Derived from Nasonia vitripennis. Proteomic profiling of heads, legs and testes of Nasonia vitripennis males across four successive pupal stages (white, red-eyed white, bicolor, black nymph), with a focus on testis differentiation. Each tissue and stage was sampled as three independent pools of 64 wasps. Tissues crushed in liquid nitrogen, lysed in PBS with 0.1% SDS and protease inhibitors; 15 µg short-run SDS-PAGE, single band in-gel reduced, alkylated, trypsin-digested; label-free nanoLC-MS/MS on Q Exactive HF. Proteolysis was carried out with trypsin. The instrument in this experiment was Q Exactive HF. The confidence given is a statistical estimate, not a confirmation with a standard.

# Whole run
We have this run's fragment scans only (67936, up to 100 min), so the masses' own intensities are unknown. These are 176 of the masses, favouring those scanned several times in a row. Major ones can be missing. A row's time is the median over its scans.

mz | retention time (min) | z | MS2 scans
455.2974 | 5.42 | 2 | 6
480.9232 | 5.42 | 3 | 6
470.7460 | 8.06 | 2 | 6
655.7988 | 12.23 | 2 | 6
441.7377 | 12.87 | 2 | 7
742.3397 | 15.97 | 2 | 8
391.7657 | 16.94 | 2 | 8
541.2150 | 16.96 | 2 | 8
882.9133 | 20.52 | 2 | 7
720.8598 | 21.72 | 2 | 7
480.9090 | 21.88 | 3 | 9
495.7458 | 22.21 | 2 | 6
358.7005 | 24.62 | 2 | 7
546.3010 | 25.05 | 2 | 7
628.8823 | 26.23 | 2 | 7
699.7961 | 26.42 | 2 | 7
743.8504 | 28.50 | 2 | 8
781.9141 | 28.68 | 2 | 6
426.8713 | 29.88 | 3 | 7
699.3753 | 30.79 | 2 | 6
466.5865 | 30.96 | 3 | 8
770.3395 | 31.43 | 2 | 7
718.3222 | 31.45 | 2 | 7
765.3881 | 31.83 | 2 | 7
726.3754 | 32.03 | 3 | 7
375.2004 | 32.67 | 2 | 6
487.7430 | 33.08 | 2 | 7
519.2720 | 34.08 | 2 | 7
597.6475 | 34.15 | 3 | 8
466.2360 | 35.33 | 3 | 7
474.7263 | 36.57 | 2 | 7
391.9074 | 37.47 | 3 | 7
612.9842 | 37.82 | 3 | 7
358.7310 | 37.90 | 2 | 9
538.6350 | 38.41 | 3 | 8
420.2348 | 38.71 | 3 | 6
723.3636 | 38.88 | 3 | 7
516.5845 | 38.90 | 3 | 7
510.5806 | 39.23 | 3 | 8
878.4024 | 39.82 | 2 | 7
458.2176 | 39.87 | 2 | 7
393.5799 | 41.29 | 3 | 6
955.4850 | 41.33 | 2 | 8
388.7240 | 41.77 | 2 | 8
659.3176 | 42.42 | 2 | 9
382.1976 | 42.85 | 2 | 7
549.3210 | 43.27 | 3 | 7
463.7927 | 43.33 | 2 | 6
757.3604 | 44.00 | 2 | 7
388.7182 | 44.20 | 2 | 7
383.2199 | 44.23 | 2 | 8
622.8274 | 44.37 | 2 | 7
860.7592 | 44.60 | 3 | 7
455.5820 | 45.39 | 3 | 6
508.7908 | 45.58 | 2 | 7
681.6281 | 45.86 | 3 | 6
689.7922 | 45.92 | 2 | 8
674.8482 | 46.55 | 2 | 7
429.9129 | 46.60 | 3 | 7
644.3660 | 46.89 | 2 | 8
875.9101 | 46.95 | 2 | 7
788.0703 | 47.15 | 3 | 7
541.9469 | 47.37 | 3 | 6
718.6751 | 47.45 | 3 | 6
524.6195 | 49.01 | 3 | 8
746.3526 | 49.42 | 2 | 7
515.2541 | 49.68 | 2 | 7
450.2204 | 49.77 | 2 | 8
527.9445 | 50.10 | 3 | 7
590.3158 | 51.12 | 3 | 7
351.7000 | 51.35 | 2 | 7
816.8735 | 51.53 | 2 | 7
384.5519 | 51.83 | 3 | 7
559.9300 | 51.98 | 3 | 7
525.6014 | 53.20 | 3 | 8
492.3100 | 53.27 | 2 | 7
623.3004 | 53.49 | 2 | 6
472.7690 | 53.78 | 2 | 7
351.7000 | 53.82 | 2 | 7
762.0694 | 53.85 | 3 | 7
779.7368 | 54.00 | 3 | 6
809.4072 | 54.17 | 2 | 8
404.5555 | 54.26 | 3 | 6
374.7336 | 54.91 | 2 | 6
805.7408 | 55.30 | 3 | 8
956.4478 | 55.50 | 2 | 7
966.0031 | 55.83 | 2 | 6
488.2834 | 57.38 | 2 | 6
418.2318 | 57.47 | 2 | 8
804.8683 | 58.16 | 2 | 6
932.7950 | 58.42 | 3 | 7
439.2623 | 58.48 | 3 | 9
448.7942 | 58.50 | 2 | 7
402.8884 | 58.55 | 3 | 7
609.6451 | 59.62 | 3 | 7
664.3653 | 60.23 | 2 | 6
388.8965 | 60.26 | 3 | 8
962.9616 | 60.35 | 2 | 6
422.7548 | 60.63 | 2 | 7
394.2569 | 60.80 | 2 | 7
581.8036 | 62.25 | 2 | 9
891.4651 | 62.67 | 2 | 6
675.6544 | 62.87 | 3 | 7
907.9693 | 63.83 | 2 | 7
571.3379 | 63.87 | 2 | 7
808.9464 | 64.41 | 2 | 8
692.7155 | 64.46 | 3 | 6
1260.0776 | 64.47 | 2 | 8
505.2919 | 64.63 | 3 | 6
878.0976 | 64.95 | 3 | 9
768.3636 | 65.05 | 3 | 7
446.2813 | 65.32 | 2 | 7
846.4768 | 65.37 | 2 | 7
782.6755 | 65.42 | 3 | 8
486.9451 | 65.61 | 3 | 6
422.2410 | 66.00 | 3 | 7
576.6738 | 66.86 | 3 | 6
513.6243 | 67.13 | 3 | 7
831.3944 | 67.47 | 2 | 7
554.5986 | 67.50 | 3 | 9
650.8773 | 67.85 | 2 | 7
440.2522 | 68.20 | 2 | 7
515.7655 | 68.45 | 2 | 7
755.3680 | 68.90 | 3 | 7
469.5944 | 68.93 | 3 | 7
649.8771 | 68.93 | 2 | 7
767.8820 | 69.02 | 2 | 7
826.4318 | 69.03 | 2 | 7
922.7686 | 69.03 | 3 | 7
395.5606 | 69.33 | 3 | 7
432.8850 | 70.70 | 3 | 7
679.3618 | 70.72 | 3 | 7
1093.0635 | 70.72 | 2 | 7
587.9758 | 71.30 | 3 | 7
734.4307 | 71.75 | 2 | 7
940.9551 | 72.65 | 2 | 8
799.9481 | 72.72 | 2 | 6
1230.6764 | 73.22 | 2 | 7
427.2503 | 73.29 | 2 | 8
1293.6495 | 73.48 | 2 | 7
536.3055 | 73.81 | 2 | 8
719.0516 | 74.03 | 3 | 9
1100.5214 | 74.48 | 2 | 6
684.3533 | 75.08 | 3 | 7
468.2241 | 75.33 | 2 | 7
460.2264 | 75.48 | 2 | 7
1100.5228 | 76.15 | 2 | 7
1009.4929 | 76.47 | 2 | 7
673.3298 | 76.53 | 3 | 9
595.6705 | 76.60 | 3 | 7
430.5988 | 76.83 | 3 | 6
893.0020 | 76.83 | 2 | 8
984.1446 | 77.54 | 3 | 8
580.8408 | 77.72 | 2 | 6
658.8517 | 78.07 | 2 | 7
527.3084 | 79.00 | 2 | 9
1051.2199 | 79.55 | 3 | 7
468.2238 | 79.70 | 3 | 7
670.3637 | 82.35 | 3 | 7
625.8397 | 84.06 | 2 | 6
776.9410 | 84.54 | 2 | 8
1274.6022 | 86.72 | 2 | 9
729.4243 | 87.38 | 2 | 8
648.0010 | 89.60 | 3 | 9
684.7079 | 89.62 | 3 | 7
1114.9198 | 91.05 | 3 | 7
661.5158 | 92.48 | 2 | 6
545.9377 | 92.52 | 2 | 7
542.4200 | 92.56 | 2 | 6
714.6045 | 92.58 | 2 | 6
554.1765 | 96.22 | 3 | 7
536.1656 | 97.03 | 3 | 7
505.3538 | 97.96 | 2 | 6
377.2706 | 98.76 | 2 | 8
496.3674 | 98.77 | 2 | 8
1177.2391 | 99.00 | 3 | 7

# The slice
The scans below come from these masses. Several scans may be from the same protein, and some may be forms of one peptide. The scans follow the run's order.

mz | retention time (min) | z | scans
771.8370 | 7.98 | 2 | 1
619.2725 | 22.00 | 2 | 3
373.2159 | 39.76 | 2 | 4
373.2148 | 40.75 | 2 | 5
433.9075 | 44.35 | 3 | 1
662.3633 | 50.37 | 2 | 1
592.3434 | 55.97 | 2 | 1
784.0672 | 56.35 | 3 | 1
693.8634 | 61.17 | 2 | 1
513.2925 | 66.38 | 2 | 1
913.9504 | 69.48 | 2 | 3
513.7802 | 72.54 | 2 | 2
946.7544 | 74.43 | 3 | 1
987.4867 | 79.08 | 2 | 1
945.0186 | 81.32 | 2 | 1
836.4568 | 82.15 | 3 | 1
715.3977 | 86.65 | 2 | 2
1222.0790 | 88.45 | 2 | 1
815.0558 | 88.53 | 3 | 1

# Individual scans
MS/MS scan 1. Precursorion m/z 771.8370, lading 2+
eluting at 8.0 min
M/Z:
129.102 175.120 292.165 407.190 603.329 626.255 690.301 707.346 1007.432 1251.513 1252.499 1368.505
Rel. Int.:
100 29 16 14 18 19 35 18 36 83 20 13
Fragment ions: y(1) = 175.120 | y(4) = 603.329 | y(7) = 1007.432 | y(9) = 1251.513 | y(9)^2+ = 626.255 | y(10)^2+ = 690.301 | b(2) = 292.165 | b(3) = 407.190
Top hit: YKDEC(cam)EDYHKR
Assignment confidence: 0.95
Close rivals: nothing close
Protein: Tropomyosin (A0A7M7QUC4)

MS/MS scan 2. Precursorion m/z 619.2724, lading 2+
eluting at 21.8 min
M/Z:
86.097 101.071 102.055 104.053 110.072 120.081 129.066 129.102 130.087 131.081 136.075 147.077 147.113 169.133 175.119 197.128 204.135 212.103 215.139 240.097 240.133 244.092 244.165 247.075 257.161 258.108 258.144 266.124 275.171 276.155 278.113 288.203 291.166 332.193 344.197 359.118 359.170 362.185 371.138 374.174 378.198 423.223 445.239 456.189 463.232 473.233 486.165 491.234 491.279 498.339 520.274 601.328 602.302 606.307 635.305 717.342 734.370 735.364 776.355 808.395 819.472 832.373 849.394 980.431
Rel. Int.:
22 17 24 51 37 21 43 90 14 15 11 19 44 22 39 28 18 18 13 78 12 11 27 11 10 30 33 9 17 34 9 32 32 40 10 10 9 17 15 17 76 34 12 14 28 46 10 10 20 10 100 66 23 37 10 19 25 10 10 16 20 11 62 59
Fragment ions: y(1) = 147.113 | y(2) = 204.135 | y(3) = 291.166 | y(4) = 378.198 | y(5) = 491.279 | y(6) = 606.307 | y(7) = 734.370 | y(8) = 849.394 | y(9) = 980.431 | b(2) = 258.108 | y(1)-18 = 129.102 | y(1)-17 = 130.087 | y(7)-17 = 717.342 | y(7)-17^2+ = 359.170 | y(8)-17 = 832.373 | b(2)-18 = 240.097 | b(3)-18 = 371.138 | b(4)-18 = 486.165 | a(1) = 102.055 | DQD internal = 359.118 | imm L/I = 86.097 | imm Q = 101.071 | imm M = 104.053
Top hit: EQMDQDISSGK
Assignment confidence: 0.99
Close rivals: nothing close
Protein: MAGUK p55 subfamily member 7 (A0A7M7HBQ2)

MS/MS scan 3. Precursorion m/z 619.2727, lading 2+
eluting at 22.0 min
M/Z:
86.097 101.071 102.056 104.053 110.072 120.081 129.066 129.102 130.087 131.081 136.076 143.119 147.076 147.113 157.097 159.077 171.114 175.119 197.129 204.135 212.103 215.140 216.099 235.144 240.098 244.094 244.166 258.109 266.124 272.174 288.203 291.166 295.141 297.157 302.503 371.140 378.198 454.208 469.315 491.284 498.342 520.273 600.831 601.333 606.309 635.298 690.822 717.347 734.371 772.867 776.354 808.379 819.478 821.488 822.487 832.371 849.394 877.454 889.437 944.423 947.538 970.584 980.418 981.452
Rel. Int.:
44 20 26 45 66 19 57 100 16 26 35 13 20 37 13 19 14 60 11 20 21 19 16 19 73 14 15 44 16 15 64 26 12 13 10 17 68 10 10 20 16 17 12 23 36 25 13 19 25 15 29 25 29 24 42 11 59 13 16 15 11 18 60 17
Same precursor as scan 2 and at about the same time. Recurring here: scan 2's y(2), y(3), y(4), y(5), y(6), y(7), y(8) and y(9).
Fragment ions: y(1) = 147.113 | y(2) = 204.135 | y(3) = 291.166 | y(4) = 378.198 | y(5) = 491.284 | y(6) = 606.309 | y(7) = 734.371 | y(8) = 849.394 | y(9) = 980.418 | b(2) = 258.109 | y(1)-18 = 129.102 | y(1)-17 = 130.087 | y(6)-17^2+ = 295.141 | y(7)-17 = 717.347 | y(8)-17 = 832.371 | b(2)-18 = 240.098 | b(3)-18 = 371.140 | a(1) = 102.056 | imm L/I = 86.097 | imm Q = 101.071 | imm M = 104.053
Top hit: EQMDQDISSGK
Assignment confidence: 0.99
Close rivals: nothing close
Protein: MAGUK p55 subfamily member 7 (A0A7M7HBQ2)

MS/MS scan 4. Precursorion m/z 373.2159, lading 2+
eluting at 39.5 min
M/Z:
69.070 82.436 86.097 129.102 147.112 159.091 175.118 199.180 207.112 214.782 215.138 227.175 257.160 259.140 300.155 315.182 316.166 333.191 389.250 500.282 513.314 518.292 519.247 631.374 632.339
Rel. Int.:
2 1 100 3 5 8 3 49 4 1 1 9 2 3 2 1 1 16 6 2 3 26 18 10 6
Fragment ions: y(1) = 175.118 | y(3) = 333.191 | y(5) = 519.247 | y(6) = 632.339 | b(2) = 227.175 | y(3)-18 = 315.182 | y(3)-17 = 316.166 | a(2) = 199.180 | LDA internal = 300.155 | imm L/I = 86.097
Top hit: LLDAASR
Assignment confidence: 0.45
Close rivals: something else (0.55)
Protein: Protein-lysine N-methyltransferase SMYD4 (100187722, A0A7M6UN15), if the peptide is right

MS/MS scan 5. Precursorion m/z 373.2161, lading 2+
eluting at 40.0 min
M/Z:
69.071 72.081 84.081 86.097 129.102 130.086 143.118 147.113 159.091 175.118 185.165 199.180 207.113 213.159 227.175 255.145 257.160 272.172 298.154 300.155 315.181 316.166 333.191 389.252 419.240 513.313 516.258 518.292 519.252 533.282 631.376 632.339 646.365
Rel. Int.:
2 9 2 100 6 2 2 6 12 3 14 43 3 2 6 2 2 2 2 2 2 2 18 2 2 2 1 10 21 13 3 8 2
Fragment ions: y(1) = 175.118 | y(3) = 333.191 | y(5) = 519.252 | y(6) = 632.339 | b(2) = 227.175 | y(3)-18 = 315.181 | y(3)-17 = 316.166 | a(2) = 199.180 | LDA internal = 300.155 | imm L/I = 86.097
Top hit: LLDAASR
Assignment confidence: 0.30
Close rivals: LIMGSPK (0.05); something else (0.65)
Protein: Protein-lysine N-methyltransferase SMYD4 (100187722, A0A7M6UN15), if the peptide is right

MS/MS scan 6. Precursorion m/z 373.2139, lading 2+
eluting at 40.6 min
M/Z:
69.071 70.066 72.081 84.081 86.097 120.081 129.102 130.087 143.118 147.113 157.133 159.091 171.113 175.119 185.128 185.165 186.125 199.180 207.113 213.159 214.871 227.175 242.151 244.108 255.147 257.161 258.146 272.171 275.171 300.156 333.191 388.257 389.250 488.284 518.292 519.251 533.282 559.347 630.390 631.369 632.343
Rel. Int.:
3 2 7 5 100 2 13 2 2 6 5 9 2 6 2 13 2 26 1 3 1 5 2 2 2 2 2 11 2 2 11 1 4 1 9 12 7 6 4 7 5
Fragment ions: nothing assigned
Top hit: none found

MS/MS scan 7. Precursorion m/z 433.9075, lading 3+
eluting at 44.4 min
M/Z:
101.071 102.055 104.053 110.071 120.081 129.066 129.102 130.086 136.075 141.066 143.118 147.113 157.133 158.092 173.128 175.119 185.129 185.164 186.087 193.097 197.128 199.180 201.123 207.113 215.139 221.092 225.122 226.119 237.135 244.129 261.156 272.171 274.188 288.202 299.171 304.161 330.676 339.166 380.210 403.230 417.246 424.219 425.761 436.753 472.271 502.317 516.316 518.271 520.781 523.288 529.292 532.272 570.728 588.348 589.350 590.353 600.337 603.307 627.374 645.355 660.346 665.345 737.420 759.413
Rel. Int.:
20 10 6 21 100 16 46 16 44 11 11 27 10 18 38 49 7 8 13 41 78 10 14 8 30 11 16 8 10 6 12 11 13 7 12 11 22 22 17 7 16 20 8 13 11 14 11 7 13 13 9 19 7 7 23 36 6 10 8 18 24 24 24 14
Fragment ions: y(1) = 147.113 | y(2) = 261.156 | y(3) = 424.219 | y(4) = 523.288 | y(5) = 660.346 | y(5)^2+ = 330.676 | y(6) = 759.413 | y(6)^2+ = 380.210 | y(7)^2+ = 436.753 | y(8)^2+ = 472.271 | y(9)^2+ = 529.292 | y(1)-18 = 129.102 | y(1)-17 = 130.086 | y(2)-17 = 244.129 | y(9)-17^2+ = 520.781 | b(2)-18 = 225.122 | b(3)-18 = 339.166 | a(1) = 102.055 | a(2) = 215.139 | LNA internal = 299.171 | imm H = 110.071 | imm Y = 136.075
Top hit: ELNALVHVYNK
Assignment confidence: 0.99
Close rivals: nothing close
Protein: MAGUK p55 subfamily member 7 (A0A7M7HBQ2)

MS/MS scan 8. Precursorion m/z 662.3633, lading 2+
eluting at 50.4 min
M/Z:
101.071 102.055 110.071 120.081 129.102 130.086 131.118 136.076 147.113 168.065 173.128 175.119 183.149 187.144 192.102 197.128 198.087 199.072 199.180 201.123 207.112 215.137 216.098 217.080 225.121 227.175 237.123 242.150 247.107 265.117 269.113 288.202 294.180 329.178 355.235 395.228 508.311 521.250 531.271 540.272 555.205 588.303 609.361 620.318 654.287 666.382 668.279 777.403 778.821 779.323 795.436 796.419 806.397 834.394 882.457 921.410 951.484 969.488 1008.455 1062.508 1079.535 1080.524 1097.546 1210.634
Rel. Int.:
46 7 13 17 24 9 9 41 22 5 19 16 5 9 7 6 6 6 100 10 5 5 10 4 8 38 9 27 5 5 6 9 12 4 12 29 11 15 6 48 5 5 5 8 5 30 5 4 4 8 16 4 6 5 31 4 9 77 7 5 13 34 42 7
Fragment ions: y(1) = 147.113 | y(2) = 294.180 | y(3) = 395.228 | y(4) = 508.311 | y(5) = 609.361 | y(6) = 666.382 | y(8) = 882.457 | y(9) = 969.488 | y(10) = 1097.546 | y(11) = 1210.634 | b(2) = 227.175 | b(3) = 355.235 | y(1)-18 = 129.102 | y(1)-17 = 130.086 | y(9)-18 = 951.484 | y(10)-18 = 1079.535 | y(10)-17 = 1080.524 | y(10)-18^2+ = 540.272 | a(2) = 199.180 | TI-28 internal = 187.144 | TI-18 internal = 197.128 | QS-18 internal = 198.087 | SE-18 internal = 199.072 | TI internal = 215.137 | QS internal = 216.098 | SE internal = 217.080 | LQ internal = 242.150 | imm Q = 101.071 | imm E = 102.055 | imm F = 120.081
Top hit: ILQSSEGTITFK
Assignment confidence: 0.99
Close rivals: nothing close
Protein: MAGUK p55 subfamily member 7 (A0A7M7HBQ2)

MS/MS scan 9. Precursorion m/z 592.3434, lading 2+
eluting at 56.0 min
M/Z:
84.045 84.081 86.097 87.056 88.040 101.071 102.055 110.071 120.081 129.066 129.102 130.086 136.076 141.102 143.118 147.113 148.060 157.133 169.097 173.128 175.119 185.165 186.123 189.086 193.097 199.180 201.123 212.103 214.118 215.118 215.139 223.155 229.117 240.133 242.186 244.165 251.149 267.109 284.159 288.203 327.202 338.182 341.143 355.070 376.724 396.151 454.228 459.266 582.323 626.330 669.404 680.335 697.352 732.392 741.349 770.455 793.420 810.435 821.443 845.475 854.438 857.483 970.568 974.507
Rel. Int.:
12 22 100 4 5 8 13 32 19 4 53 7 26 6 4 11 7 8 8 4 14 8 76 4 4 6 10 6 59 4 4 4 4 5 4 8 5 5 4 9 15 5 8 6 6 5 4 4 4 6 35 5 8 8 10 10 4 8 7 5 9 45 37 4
Fragment ions: y(1) = 175.119 | y(2) = 288.203 | y(4) = 459.266 | y(6) = 669.404 | y(7) = 770.455 | y(8) = 857.483 | y(9) = 970.568 | b(2) = 214.118 | b(3) = 327.202 | y(7)-18^2+ = 376.724 | a(1) = 87.056 | a(2) = 186.123 | IS-28 internal = 173.128 | ST internal = 189.086 | IS internal = 201.123 | imm L/I = 86.097
Top hit: NVISTPIGNIR
Assignment confidence: 0.99
Close rivals: nothing close
Protein: Transmembrane protein 268 (A0A7M7Q1W3)

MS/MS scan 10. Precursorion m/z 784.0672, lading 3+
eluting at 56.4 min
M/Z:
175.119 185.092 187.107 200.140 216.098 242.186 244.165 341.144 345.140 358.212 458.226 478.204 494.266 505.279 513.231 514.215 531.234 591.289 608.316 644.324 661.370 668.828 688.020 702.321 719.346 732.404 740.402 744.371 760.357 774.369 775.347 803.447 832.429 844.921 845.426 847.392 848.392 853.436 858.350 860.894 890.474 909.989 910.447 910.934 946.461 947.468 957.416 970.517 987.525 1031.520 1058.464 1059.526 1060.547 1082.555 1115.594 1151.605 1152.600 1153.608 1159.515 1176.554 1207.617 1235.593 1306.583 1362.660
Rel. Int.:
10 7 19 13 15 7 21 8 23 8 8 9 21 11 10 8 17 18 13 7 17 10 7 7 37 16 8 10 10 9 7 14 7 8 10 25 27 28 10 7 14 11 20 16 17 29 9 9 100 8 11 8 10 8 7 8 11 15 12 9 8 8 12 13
Fragment ions: y(2) = 244.165 | y(3) = 358.212 | y(4) = 505.279 | y(6) = 661.370 | y(7) = 732.404 | y(8) = 803.447 | y(9) = 890.474 | y(10) = 987.525 | y(10)^2+ = 494.266 | y(11) = 1115.594 | y(14)^2+ = 740.402 | y(16)^2+ = 853.436 | y(17)^2+ = 909.989 | y(19)^2+ = 1031.520 | y(19)^3+ = 688.020 | b(2) = 187.107 | b(5) = 531.234 | b(6) = 644.324 | b(12) = 1362.660 | b(16)^2+ = 844.921 | y(10)-17 = 970.517 | b(5)-18 = 513.231 | b(5)-17 = 514.215 | PS internal = 185.092 | TN internal = 216.098 | TNE internal = 345.140 | TNEI internal = 458.226 | PEHN internal = 478.204 | PEHNL internal = 591.289 | PEHNLQ internal = 719.346 | b(16)^2+ 13C = 845.426
Top hit: SVTNEIPEHNLQPSAAGVFNPK as its M+1 isotope
Assignment confidence: 0.99
Close rivals: nothing close
Protein: Transmembrane protein 268 (A0A7M7Q1W3)

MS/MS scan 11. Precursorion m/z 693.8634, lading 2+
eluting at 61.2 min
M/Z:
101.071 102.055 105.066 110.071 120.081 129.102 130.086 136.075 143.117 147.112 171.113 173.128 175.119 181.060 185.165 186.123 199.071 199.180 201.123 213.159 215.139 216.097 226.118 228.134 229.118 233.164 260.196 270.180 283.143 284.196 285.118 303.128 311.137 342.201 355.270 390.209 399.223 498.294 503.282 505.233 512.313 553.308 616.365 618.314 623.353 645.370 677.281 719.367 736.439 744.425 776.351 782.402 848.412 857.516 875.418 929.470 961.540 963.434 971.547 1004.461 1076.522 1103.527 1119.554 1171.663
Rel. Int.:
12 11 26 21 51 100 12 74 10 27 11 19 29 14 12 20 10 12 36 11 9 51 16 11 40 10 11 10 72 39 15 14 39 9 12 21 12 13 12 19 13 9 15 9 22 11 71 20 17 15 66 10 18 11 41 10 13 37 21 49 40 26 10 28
Fragment ions: y(1) = 175.119 | y(4) = 390.209 | y(5) = 505.233 | y(7) = 677.281 | y(8) = 776.351 | y(9) = 875.418 | y(10) = 1004.461 | y(11) = 1103.527 | b(2) = 171.113 | b(3) = 284.196 | b(5) = 512.313 | a(2) = 143.117 | SAG internal = 216.097 | GIV internal = 270.180 | IVE internal = 342.201 | GIVE internal = 399.223 | imm E = 102.055
Top hit: LGIVEVVGDDSAGR
Assignment confidence: 0.99
Close rivals: nothing close
Protein: Rho GTPase-activating protein 1 (A0A7M7GEE6)

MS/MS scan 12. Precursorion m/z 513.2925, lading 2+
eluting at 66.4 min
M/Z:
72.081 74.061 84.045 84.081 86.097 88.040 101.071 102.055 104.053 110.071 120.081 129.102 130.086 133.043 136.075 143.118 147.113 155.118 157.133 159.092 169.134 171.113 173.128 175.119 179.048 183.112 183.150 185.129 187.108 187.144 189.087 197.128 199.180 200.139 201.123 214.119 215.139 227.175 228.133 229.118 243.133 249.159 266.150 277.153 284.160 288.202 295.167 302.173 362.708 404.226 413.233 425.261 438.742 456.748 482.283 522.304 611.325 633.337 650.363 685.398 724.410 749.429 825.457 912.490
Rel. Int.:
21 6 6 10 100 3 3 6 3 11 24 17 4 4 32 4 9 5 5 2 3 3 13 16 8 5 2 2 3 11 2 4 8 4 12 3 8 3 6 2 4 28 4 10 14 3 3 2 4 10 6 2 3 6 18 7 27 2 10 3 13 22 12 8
Fragment ions: y(1) = 175.119 | y(4) = 522.304 | y(5) = 650.363 | y(6) = 749.429 | b(2) = 277.153 | b(5)-18 = 633.337 | a(2) = 249.159 | LS-28 internal = 173.128 | LS-18 internal = 183.112 | VQ-28 internal = 200.139 | LS internal = 201.123 | VQ internal = 228.133 | imm V = 72.081 | imm Q-17 = 84.045 | imm L/I = 86.097 | imm Q = 101.071 | imm F = 120.081 | imm Y = 136.075
Top hit: YIVQFLSR
Assignment confidence: 0.75
Close rivals: something else (0.25)
Protein: Rho GTPase-activating protein 1 (A0A7M7GEE6), if the peptide is right

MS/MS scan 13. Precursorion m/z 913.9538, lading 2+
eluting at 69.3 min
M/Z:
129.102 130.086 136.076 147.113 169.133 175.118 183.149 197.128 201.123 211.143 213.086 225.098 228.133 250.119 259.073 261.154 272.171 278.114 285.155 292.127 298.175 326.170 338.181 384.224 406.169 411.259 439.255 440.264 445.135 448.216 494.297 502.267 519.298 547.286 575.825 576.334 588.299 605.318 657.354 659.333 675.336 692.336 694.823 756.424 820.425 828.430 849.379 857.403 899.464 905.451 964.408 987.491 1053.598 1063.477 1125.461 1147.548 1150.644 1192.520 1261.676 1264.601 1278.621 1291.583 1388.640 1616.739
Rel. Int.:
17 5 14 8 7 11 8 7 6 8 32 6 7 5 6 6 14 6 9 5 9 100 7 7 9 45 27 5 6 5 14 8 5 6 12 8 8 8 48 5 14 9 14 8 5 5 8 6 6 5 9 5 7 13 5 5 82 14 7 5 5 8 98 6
Fragment ions: y(1) = 147.113 | y(5) = 605.318 | y(7) = 849.379 | y(8) = 964.408 | y(9) = 1063.477 | y(10) = 1192.520 | y(11) = 1291.583 | y(12) = 1388.640 | y(12)^2+ = 694.823 | y(14) = 1616.739 | y(15)^2+ = 857.403 | b(2) = 211.143 | b(3) = 326.170 | b(4) = 439.255 | y(1)-18 = 129.102 | y(1)-17 = 130.086 | a(2) = 183.149 | a(3) = 298.175 | a(4) = 411.259 | PV-28 internal = 169.133 | PV internal = 197.128 | TV internal = 201.123 | PD internal = 213.086
Top hit: LPDIPVEVDEDEETVK
Assignment confidence: 0.90
Close rivals: nothing close
Protein: MAGUK p55 subfamily member 7 (A0A7M7HBQ2)

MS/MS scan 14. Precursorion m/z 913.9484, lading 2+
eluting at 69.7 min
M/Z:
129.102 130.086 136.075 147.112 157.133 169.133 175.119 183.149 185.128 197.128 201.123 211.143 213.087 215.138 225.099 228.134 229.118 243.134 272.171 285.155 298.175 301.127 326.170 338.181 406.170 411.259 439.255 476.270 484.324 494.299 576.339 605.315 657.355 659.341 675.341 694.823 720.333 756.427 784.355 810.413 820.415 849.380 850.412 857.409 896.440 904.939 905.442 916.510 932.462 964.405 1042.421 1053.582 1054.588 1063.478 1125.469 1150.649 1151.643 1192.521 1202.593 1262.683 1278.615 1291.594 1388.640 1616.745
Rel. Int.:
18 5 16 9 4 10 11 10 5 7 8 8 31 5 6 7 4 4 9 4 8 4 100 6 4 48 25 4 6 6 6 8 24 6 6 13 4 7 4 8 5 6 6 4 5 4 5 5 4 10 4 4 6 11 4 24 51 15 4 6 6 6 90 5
The same precursor as scan 13 and at about the same time. Recurring here: scan 13's y(8), y(9), y(10), y(11), y(12), y(12)^2+, y(14) and y(15)^2+.
Fragment ions: y(1) = 147.112 | y(4) = 476.270 | y(5) = 605.315 | y(6) = 720.333 | y(7) = 849.380 | y(8) = 964.405 | y(9) = 1063.478 | y(10) = 1192.521 | y(11) = 1291.594 | y(12) = 1388.640 | y(12)^2+ = 694.823 | y(14) = 1616.745 | y(15)^2+ = 857.409 | b(2) = 211.143 | b(3) = 326.170 | b(4) = 439.255 | y(1)-18 = 129.102 | y(1)-17 = 130.086 | a(2) = 183.149 | a(3) = 298.175 | a(4) = 411.259 | precursor-18^2+ = 904.939 | precursor-17^2+ = 905.442 | PV-28 internal = 169.133 | PV internal = 197.128 | TV internal = 201.123 | PD internal = 213.087 | DI internal = 229.118
Top hit: LPDIPVEVDEDEETVK
Assignment confidence: 0.99
Close rivals: nothing close
Protein: MAGUK p55 subfamily member 7 (A0A7M7HBQ2)

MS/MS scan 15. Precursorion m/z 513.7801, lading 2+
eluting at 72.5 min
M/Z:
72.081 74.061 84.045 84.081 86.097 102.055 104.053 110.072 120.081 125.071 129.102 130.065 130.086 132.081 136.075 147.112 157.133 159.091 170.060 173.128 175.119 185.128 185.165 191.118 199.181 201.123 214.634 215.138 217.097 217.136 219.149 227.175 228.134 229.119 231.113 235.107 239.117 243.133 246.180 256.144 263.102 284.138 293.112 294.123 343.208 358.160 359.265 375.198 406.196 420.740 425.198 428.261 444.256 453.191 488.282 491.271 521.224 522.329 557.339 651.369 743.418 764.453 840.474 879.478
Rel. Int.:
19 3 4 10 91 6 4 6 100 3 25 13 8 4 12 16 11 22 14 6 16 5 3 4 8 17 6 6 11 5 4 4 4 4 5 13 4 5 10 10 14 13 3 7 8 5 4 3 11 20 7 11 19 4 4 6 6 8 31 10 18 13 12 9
Fragment ions: y(1) = 175.119 | y(3) = 343.208 | y(4) = 444.256 | y(5) = 557.339 | y(6) = 743.418 | y(7) = 840.474 | y(7)^2+ = 420.740 | b(2) = 284.138 | a(2) = 256.144 | imm T = 74.061 | imm L/I = 86.097 | imm W = 159.091
Top hit: WPWITPAR
Assignment confidence: 0.98
Close rivals: nothing close
Protein: Transmembrane protein 268 (A0A7M7Q1W3)
Apparently also in the isolation window: FDIEYIVK, 2+, precursor 513.78. Ions: y(1) = 147.112 | y(2) = 246.180 | b(2) = 263.102 | y(3) = 359.265 | y(4) = 522.329 | y(5) = 651.369 | y(6) = 764.453 | y(7) = 879.478

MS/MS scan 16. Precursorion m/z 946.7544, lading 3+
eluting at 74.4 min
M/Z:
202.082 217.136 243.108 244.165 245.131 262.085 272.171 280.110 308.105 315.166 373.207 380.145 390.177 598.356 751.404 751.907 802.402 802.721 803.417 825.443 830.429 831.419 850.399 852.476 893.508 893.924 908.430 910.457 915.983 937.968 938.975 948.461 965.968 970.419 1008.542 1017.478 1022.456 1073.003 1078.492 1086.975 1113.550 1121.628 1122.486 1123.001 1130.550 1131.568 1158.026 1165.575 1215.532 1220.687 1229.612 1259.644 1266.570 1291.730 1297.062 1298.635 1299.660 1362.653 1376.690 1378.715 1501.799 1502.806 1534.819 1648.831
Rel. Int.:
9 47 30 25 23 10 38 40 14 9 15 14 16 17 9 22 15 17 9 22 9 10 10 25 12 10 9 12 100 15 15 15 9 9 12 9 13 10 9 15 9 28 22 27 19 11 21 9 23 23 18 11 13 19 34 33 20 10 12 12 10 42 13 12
Fragment ions: y(8) = 910.457 | y(14)^2+ = 850.399 | y(17)^2+ = 1022.456 | y(18)^2+ = 1086.975 | y(19)^2+ = 1122.486 | y(20)^2+ = 1158.026 | y(21)^2+ = 1215.532 | y(22)^2+ = 1297.062 | b(2) = 245.131 | a(2) = 217.136
Top hit: IMYDAAENDDFDREEIATYEEVAK as its M+1 isotope
Assignment confidence: 0.90
Close rivals: nothing close
Protein: MAGUK p55 subfamily member 7 (A0A7M7HBQ2)

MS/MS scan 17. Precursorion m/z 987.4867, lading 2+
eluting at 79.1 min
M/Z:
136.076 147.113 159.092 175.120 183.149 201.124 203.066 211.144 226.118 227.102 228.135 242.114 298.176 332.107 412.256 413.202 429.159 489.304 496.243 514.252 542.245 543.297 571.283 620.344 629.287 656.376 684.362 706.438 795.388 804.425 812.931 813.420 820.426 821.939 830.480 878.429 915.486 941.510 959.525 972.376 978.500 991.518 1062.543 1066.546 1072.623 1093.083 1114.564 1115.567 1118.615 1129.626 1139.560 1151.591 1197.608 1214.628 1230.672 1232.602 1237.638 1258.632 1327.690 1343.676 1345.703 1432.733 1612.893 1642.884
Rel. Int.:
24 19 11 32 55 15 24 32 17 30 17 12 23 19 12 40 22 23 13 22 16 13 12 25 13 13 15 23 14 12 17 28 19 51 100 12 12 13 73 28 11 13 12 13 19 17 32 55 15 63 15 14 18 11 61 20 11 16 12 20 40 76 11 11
Fragment ions: y(1) = 147.113 | y(5) = 489.304 | y(6) = 620.344 | y(8) = 830.480 | y(9) = 959.525 | y(11) = 1129.626 | y(12) = 1230.672 | y(13) = 1345.703 | y(14) = 1432.733 | y(16) = 1642.884 | y(16)^2+ = 821.939 | b(2) = 203.066 | b(3) = 332.107 | b(4) = 429.159 | b(5) = 542.245 | y(9)-18 = 941.510 | y(13)-18 = 1327.690 | y(16)-18^2+ = 812.931 | y(16)-17^2+ = 813.420 | a(5) = 514.252 | PL-28 internal = 183.149 | LS internal = 201.124 | PL internal = 211.144 | EP internal = 227.102 | PLS internal = 298.176 | PLSD internal = 413.202
Top hit: SDEPLSDTGIEPIMGATIK
Assignment confidence: 0.99
Close rivals: nothing close
Protein: MAGUK p55 subfamily member 7 (A0A7M7HBQ2)

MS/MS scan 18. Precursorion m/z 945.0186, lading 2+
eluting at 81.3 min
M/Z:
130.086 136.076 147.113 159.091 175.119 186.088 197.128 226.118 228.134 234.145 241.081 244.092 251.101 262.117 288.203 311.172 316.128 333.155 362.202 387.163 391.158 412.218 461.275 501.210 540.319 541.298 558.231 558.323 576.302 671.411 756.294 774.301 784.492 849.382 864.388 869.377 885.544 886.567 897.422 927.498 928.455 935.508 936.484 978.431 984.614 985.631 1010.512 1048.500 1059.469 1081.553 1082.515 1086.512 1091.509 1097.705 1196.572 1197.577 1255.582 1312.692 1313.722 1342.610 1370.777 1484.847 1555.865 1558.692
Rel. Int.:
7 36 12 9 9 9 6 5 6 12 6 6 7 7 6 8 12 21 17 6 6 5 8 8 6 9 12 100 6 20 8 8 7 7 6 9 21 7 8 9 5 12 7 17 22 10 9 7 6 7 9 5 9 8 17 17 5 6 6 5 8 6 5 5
Fragment ions: y(1) = 147.113 | y(3) = 362.202 | y(4) = 461.275 | y(5) = 558.323 | y(6) = 671.411 | y(7) = 784.492 | y(8) = 885.544 | y(9) = 984.614 | y(10) = 1097.705 | y(13) = 1370.777 | y(14) = 1484.847 | y(15) = 1555.865 | b(2) = 186.088 | b(3) = 333.155 | y(1)-17 = 130.086 | y(5)-18 = 540.319 | y(5)-17 = 541.298 | b(3)-17 = 316.128 | b(4)-17 = 387.163 | b(5)-17 = 501.210 | b(6)-17 = 558.231 | b(8)-17 = 774.301 | b(11)-18 = 1086.512 | b(13)-18 = 1312.692 | precursor-18^2+ = 935.508 | PV internal = 197.128 | PVN internal = 311.172 | PVNT internal = 412.218
Top hit: QGFANGDTIVTLLPVNTK as its M+1 isotope
Assignment confidence: 0.99
Close rivals: nothing close
Protein: Transmembrane protein 268 (A0A7M7Q1W3)

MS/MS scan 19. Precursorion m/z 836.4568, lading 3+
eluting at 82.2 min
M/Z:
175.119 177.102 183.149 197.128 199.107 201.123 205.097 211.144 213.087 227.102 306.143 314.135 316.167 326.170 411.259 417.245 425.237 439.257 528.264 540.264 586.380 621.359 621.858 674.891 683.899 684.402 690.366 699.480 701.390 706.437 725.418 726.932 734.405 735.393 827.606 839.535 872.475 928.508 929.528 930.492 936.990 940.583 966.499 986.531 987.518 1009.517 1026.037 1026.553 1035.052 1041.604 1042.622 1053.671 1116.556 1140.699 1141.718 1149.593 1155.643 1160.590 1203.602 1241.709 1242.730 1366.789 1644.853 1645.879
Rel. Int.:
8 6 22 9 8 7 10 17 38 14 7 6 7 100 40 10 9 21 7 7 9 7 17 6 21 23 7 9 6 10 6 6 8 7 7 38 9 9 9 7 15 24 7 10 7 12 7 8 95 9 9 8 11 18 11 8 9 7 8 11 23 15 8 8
Relative to scan 13, the neutral mass is about 680.46 Da heavier. The peaks in common include that scan's b(2), b(3) and b(4). Shifted by that mass, divided by the ion's charge: that scan's y(8) to 1644.853 (y(14) here), y(12)^2+ to 1035.052 (y(18)^2+ here).
Fragment ions: y(6) = 699.480 | y(14) = 1644.853 | y(15)^2+ = 872.475 | y(16)^2+ = 936.990 | y(17)^2+ = 986.531 | y(18)^2+ = 1035.052 | b(2) = 211.144 | b(3) = 326.170 | b(4) = 439.257 | y(18)-18^2+ = 1026.037 | y(18)-17^2+ = 1026.553 | a(2) = 183.149 | a(4) = 411.259 | DIPV internal = 425.237 | PVEVD internal = 540.264
Top hit: LPDIPVEVDEDEETVKIVQLVK
Assignment confidence: 0.90
Close rivals: nothing close
Protein: MAGUK p55 subfamily member 7 (A0A7M7HBQ2)

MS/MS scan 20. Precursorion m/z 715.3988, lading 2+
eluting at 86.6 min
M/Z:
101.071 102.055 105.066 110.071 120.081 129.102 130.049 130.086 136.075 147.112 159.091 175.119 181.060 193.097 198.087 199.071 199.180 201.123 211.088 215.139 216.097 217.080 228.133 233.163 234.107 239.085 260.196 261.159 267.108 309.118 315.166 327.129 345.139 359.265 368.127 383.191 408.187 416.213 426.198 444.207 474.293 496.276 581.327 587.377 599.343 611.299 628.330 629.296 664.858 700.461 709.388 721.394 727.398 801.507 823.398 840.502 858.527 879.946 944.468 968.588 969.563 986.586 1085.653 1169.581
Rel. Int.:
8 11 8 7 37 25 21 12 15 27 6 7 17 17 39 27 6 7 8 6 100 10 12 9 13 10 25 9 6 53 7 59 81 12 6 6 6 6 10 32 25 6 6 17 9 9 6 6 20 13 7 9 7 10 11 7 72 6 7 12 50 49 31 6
Fragment ions: y(1) = 147.112 | y(2) = 260.196 | y(3) = 359.265 | y(4) = 474.293 | y(5) = 587.377 | y(6) = 700.461 | y(7) = 801.507 | y(8) = 858.527 | y(9) = 986.586 | y(10) = 1085.653 | b(1) = 130.049 | b(2) = 217.080 | b(3) = 345.139 | b(4) = 444.207 | y(1)-18 = 129.102 | y(1)-17 = 130.086 | y(9)-17 = 969.563 | b(2)-18 = 199.071 | b(3)-18 = 327.129 | b(4)-18 = 426.198 | a(1) = 102.055 | a(4) = 416.213 | SQ-18 internal = 198.087 | TL internal = 215.139 | SQ internal = 216.097 | QV internal = 228.133 | SQV internal = 315.166 | imm Q = 101.071
Top hit: (ac)-SSQVQGTLLDVLK
Assignment confidence: 0.99
Close rivals: nothing close
Protein: Tropomyosin (A0A7M7QUC4)

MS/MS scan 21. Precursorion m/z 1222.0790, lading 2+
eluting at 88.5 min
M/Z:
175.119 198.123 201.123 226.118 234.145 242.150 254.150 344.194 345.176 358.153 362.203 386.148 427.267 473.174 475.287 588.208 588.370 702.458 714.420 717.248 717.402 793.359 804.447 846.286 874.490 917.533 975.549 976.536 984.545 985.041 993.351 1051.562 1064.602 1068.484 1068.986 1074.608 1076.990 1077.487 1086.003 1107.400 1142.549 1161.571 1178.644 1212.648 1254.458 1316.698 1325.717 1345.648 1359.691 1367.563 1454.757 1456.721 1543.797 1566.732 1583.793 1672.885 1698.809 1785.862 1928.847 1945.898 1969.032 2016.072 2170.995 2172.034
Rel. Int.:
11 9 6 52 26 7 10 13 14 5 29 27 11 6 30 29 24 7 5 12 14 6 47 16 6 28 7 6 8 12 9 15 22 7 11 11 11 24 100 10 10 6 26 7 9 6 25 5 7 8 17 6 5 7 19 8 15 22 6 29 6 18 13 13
Fragment ions: y(2) = 234.145 | y(3) = 362.203 | y(4) = 475.287 | y(5) = 588.370 | y(7) = 804.447 | y(8) = 917.533 | y(9) = 1064.602 | y(10) = 1178.644 | y(11) = 1325.717 | y(12) = 1454.757 | y(13) = 1583.793 | y(14) = 1698.809 | y(15) = 1785.862 | y(16) = 1945.898 | y(18) = 2170.995 | y(18)^2+ = 1086.003 | y(19)^2+ = 1142.549 | y(3)-18 = 344.194 | y(3)-17 = 345.176 | y(16)-17 = 1928.847 | y(18)-18^2+ = 1076.990 | y(18)-17^2+ = 1077.487 | b(3)-18 = 254.150 | PQ-28 internal = 198.123 | SI internal = 201.123 | PQ internal = 226.118 | LQ internal = 242.150 | PQC(cam) internal = 386.148 | PQC(cam)SD internal = 588.208 | PQC(cam)SDE internal = 717.248
Top hit: ASIPQC(cam)SDEEFNFLSELLQSK as its M+1 isotope
Assignment confidence: 0.99
Close rivals: nothing close
Protein: MAGUK p55 subfamily member 7 (A0A7M7HBQ2)

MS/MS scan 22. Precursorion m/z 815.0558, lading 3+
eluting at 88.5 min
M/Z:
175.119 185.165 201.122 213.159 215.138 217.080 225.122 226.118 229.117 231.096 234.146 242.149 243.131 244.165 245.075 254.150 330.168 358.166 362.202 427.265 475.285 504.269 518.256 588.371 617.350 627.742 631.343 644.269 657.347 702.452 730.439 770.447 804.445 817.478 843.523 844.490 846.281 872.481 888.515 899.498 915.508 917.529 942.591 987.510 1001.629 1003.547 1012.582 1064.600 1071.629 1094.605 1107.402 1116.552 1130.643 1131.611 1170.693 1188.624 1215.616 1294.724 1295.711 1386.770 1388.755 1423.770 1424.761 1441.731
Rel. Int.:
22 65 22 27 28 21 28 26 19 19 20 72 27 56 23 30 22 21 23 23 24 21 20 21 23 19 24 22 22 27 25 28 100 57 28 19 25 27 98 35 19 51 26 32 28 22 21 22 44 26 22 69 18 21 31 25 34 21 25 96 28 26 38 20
Fragment ions: y(2) = 234.146 | y(3) = 362.202 | y(4) = 475.285 | y(5) = 588.371 | y(7) = 804.445 | y(8) = 917.529 | y(9) = 1064.600 | b(3)-18 = 254.150 | a(3) = 244.165
Top hit: ASIPQC(cam)SDEEFNFLSELLQSK as its M+1 isotope
Assignment confidence: 0.85
Close rivals: something else (0.15)
Protein: MAGUK p55 subfamily member 7 (A0A7M7HBQ2)

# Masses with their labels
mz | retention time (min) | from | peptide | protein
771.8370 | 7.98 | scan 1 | YKDEC(cam)EDYHKR | Tropomyosin (A0A7M7QUC4)
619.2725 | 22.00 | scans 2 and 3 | EQMDQDISSGK | MAGUK p55 subfamily member 7 (A0A7M7HBQ2)
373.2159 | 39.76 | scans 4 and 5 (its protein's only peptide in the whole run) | LLDAASR (only a guess) | Protein-lysine N-methyltransferase SMYD4 (A0A7M6UN15), if the peptide is right (rests on one peptide)
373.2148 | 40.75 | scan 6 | not assigned | -
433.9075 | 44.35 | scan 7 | ELNALVHVYNK | MAGUK p55 subfamily member 7 (A0A7M7HBQ2)
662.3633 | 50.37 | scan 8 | ILQSSEGTITFK | MAGUK p55 subfamily member 7 (A0A7M7HBQ2)
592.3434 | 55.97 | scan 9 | NVISTPIGNIR | Transmembrane protein 268 (A0A7M7Q1W3)
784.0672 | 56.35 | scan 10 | SVTNEIPEHNLQPSAAGVFNPK as its M+1 isotope | Transmembrane protein 268 (A0A7M7Q1W3)
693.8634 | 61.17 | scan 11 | LGIVEVVGDDSAGR | Rho GTPase-activating protein 1 (A0A7M7GEE6)
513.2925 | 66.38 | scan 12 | YIVQFLSR (uncertain) | Rho GTPase-activating protein 1 (A0A7M7GEE6), if the peptide is right
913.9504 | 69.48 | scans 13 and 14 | LPDIPVEVDEDEETVK | MAGUK p55 subfamily member 7 (A0A7M7HBQ2)
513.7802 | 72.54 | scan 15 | WPWITPAR | Transmembrane protein 268 (A0A7M7Q1W3)
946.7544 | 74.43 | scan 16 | IMYDAAENDDFDREEIATYEEVAK as its M+1 isotope | MAGUK p55 subfamily member 7 (A0A7M7HBQ2)
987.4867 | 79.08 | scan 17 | SDEPLSDTGIEPIMGATIK | MAGUK p55 subfamily member 7 (A0A7M7HBQ2)
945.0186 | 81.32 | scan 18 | QGFANGDTIVTLLPVNTK as its M+1 isotope | Transmembrane protein 268 (A0A7M7Q1W3)
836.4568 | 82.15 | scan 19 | LPDIPVEVDEDEETVKIVQLVK | MAGUK p55 subfamily member 7 (A0A7M7HBQ2)
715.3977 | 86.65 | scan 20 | (ac)-SSQVQGTLLDVLK | Tropomyosin (A0A7M7QUC4)
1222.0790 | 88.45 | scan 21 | ASIPQC(cam)SDEEFNFLSELLQSK as its M+1 isotope | MAGUK p55 subfamily member 7 (A0A7M7HBQ2)
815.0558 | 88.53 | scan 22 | ASIPQC(cam)SDEEFNFLSELLQSK as its M+1 isotope | MAGUK p55 subfamily member 7 (A0A7M7HBQ2)

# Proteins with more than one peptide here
- Scans 1 and 20: 2 peptides of Tropomyosin (A0A7M7QUC4). These scans cover residues 2-14 and 27-37 of its 250 residues.
- Scans 2, 3, 7, 8, 13, 14, 16, 17, 19, 21 and 22: 8 peptides of MAGUK p55 subfamily member 7 (A0A7M7HBQ2). These scans cover residues 22-53, 122-162, 212-223, 361-384 and 447-457 of its 597 residues.
- Scans 9, 10, 15 and 18: 4 peptides of Transmembrane protein 268 (A0A7M7Q1W3). These scans cover residues 110-131 and 148-184 of its 480 residues.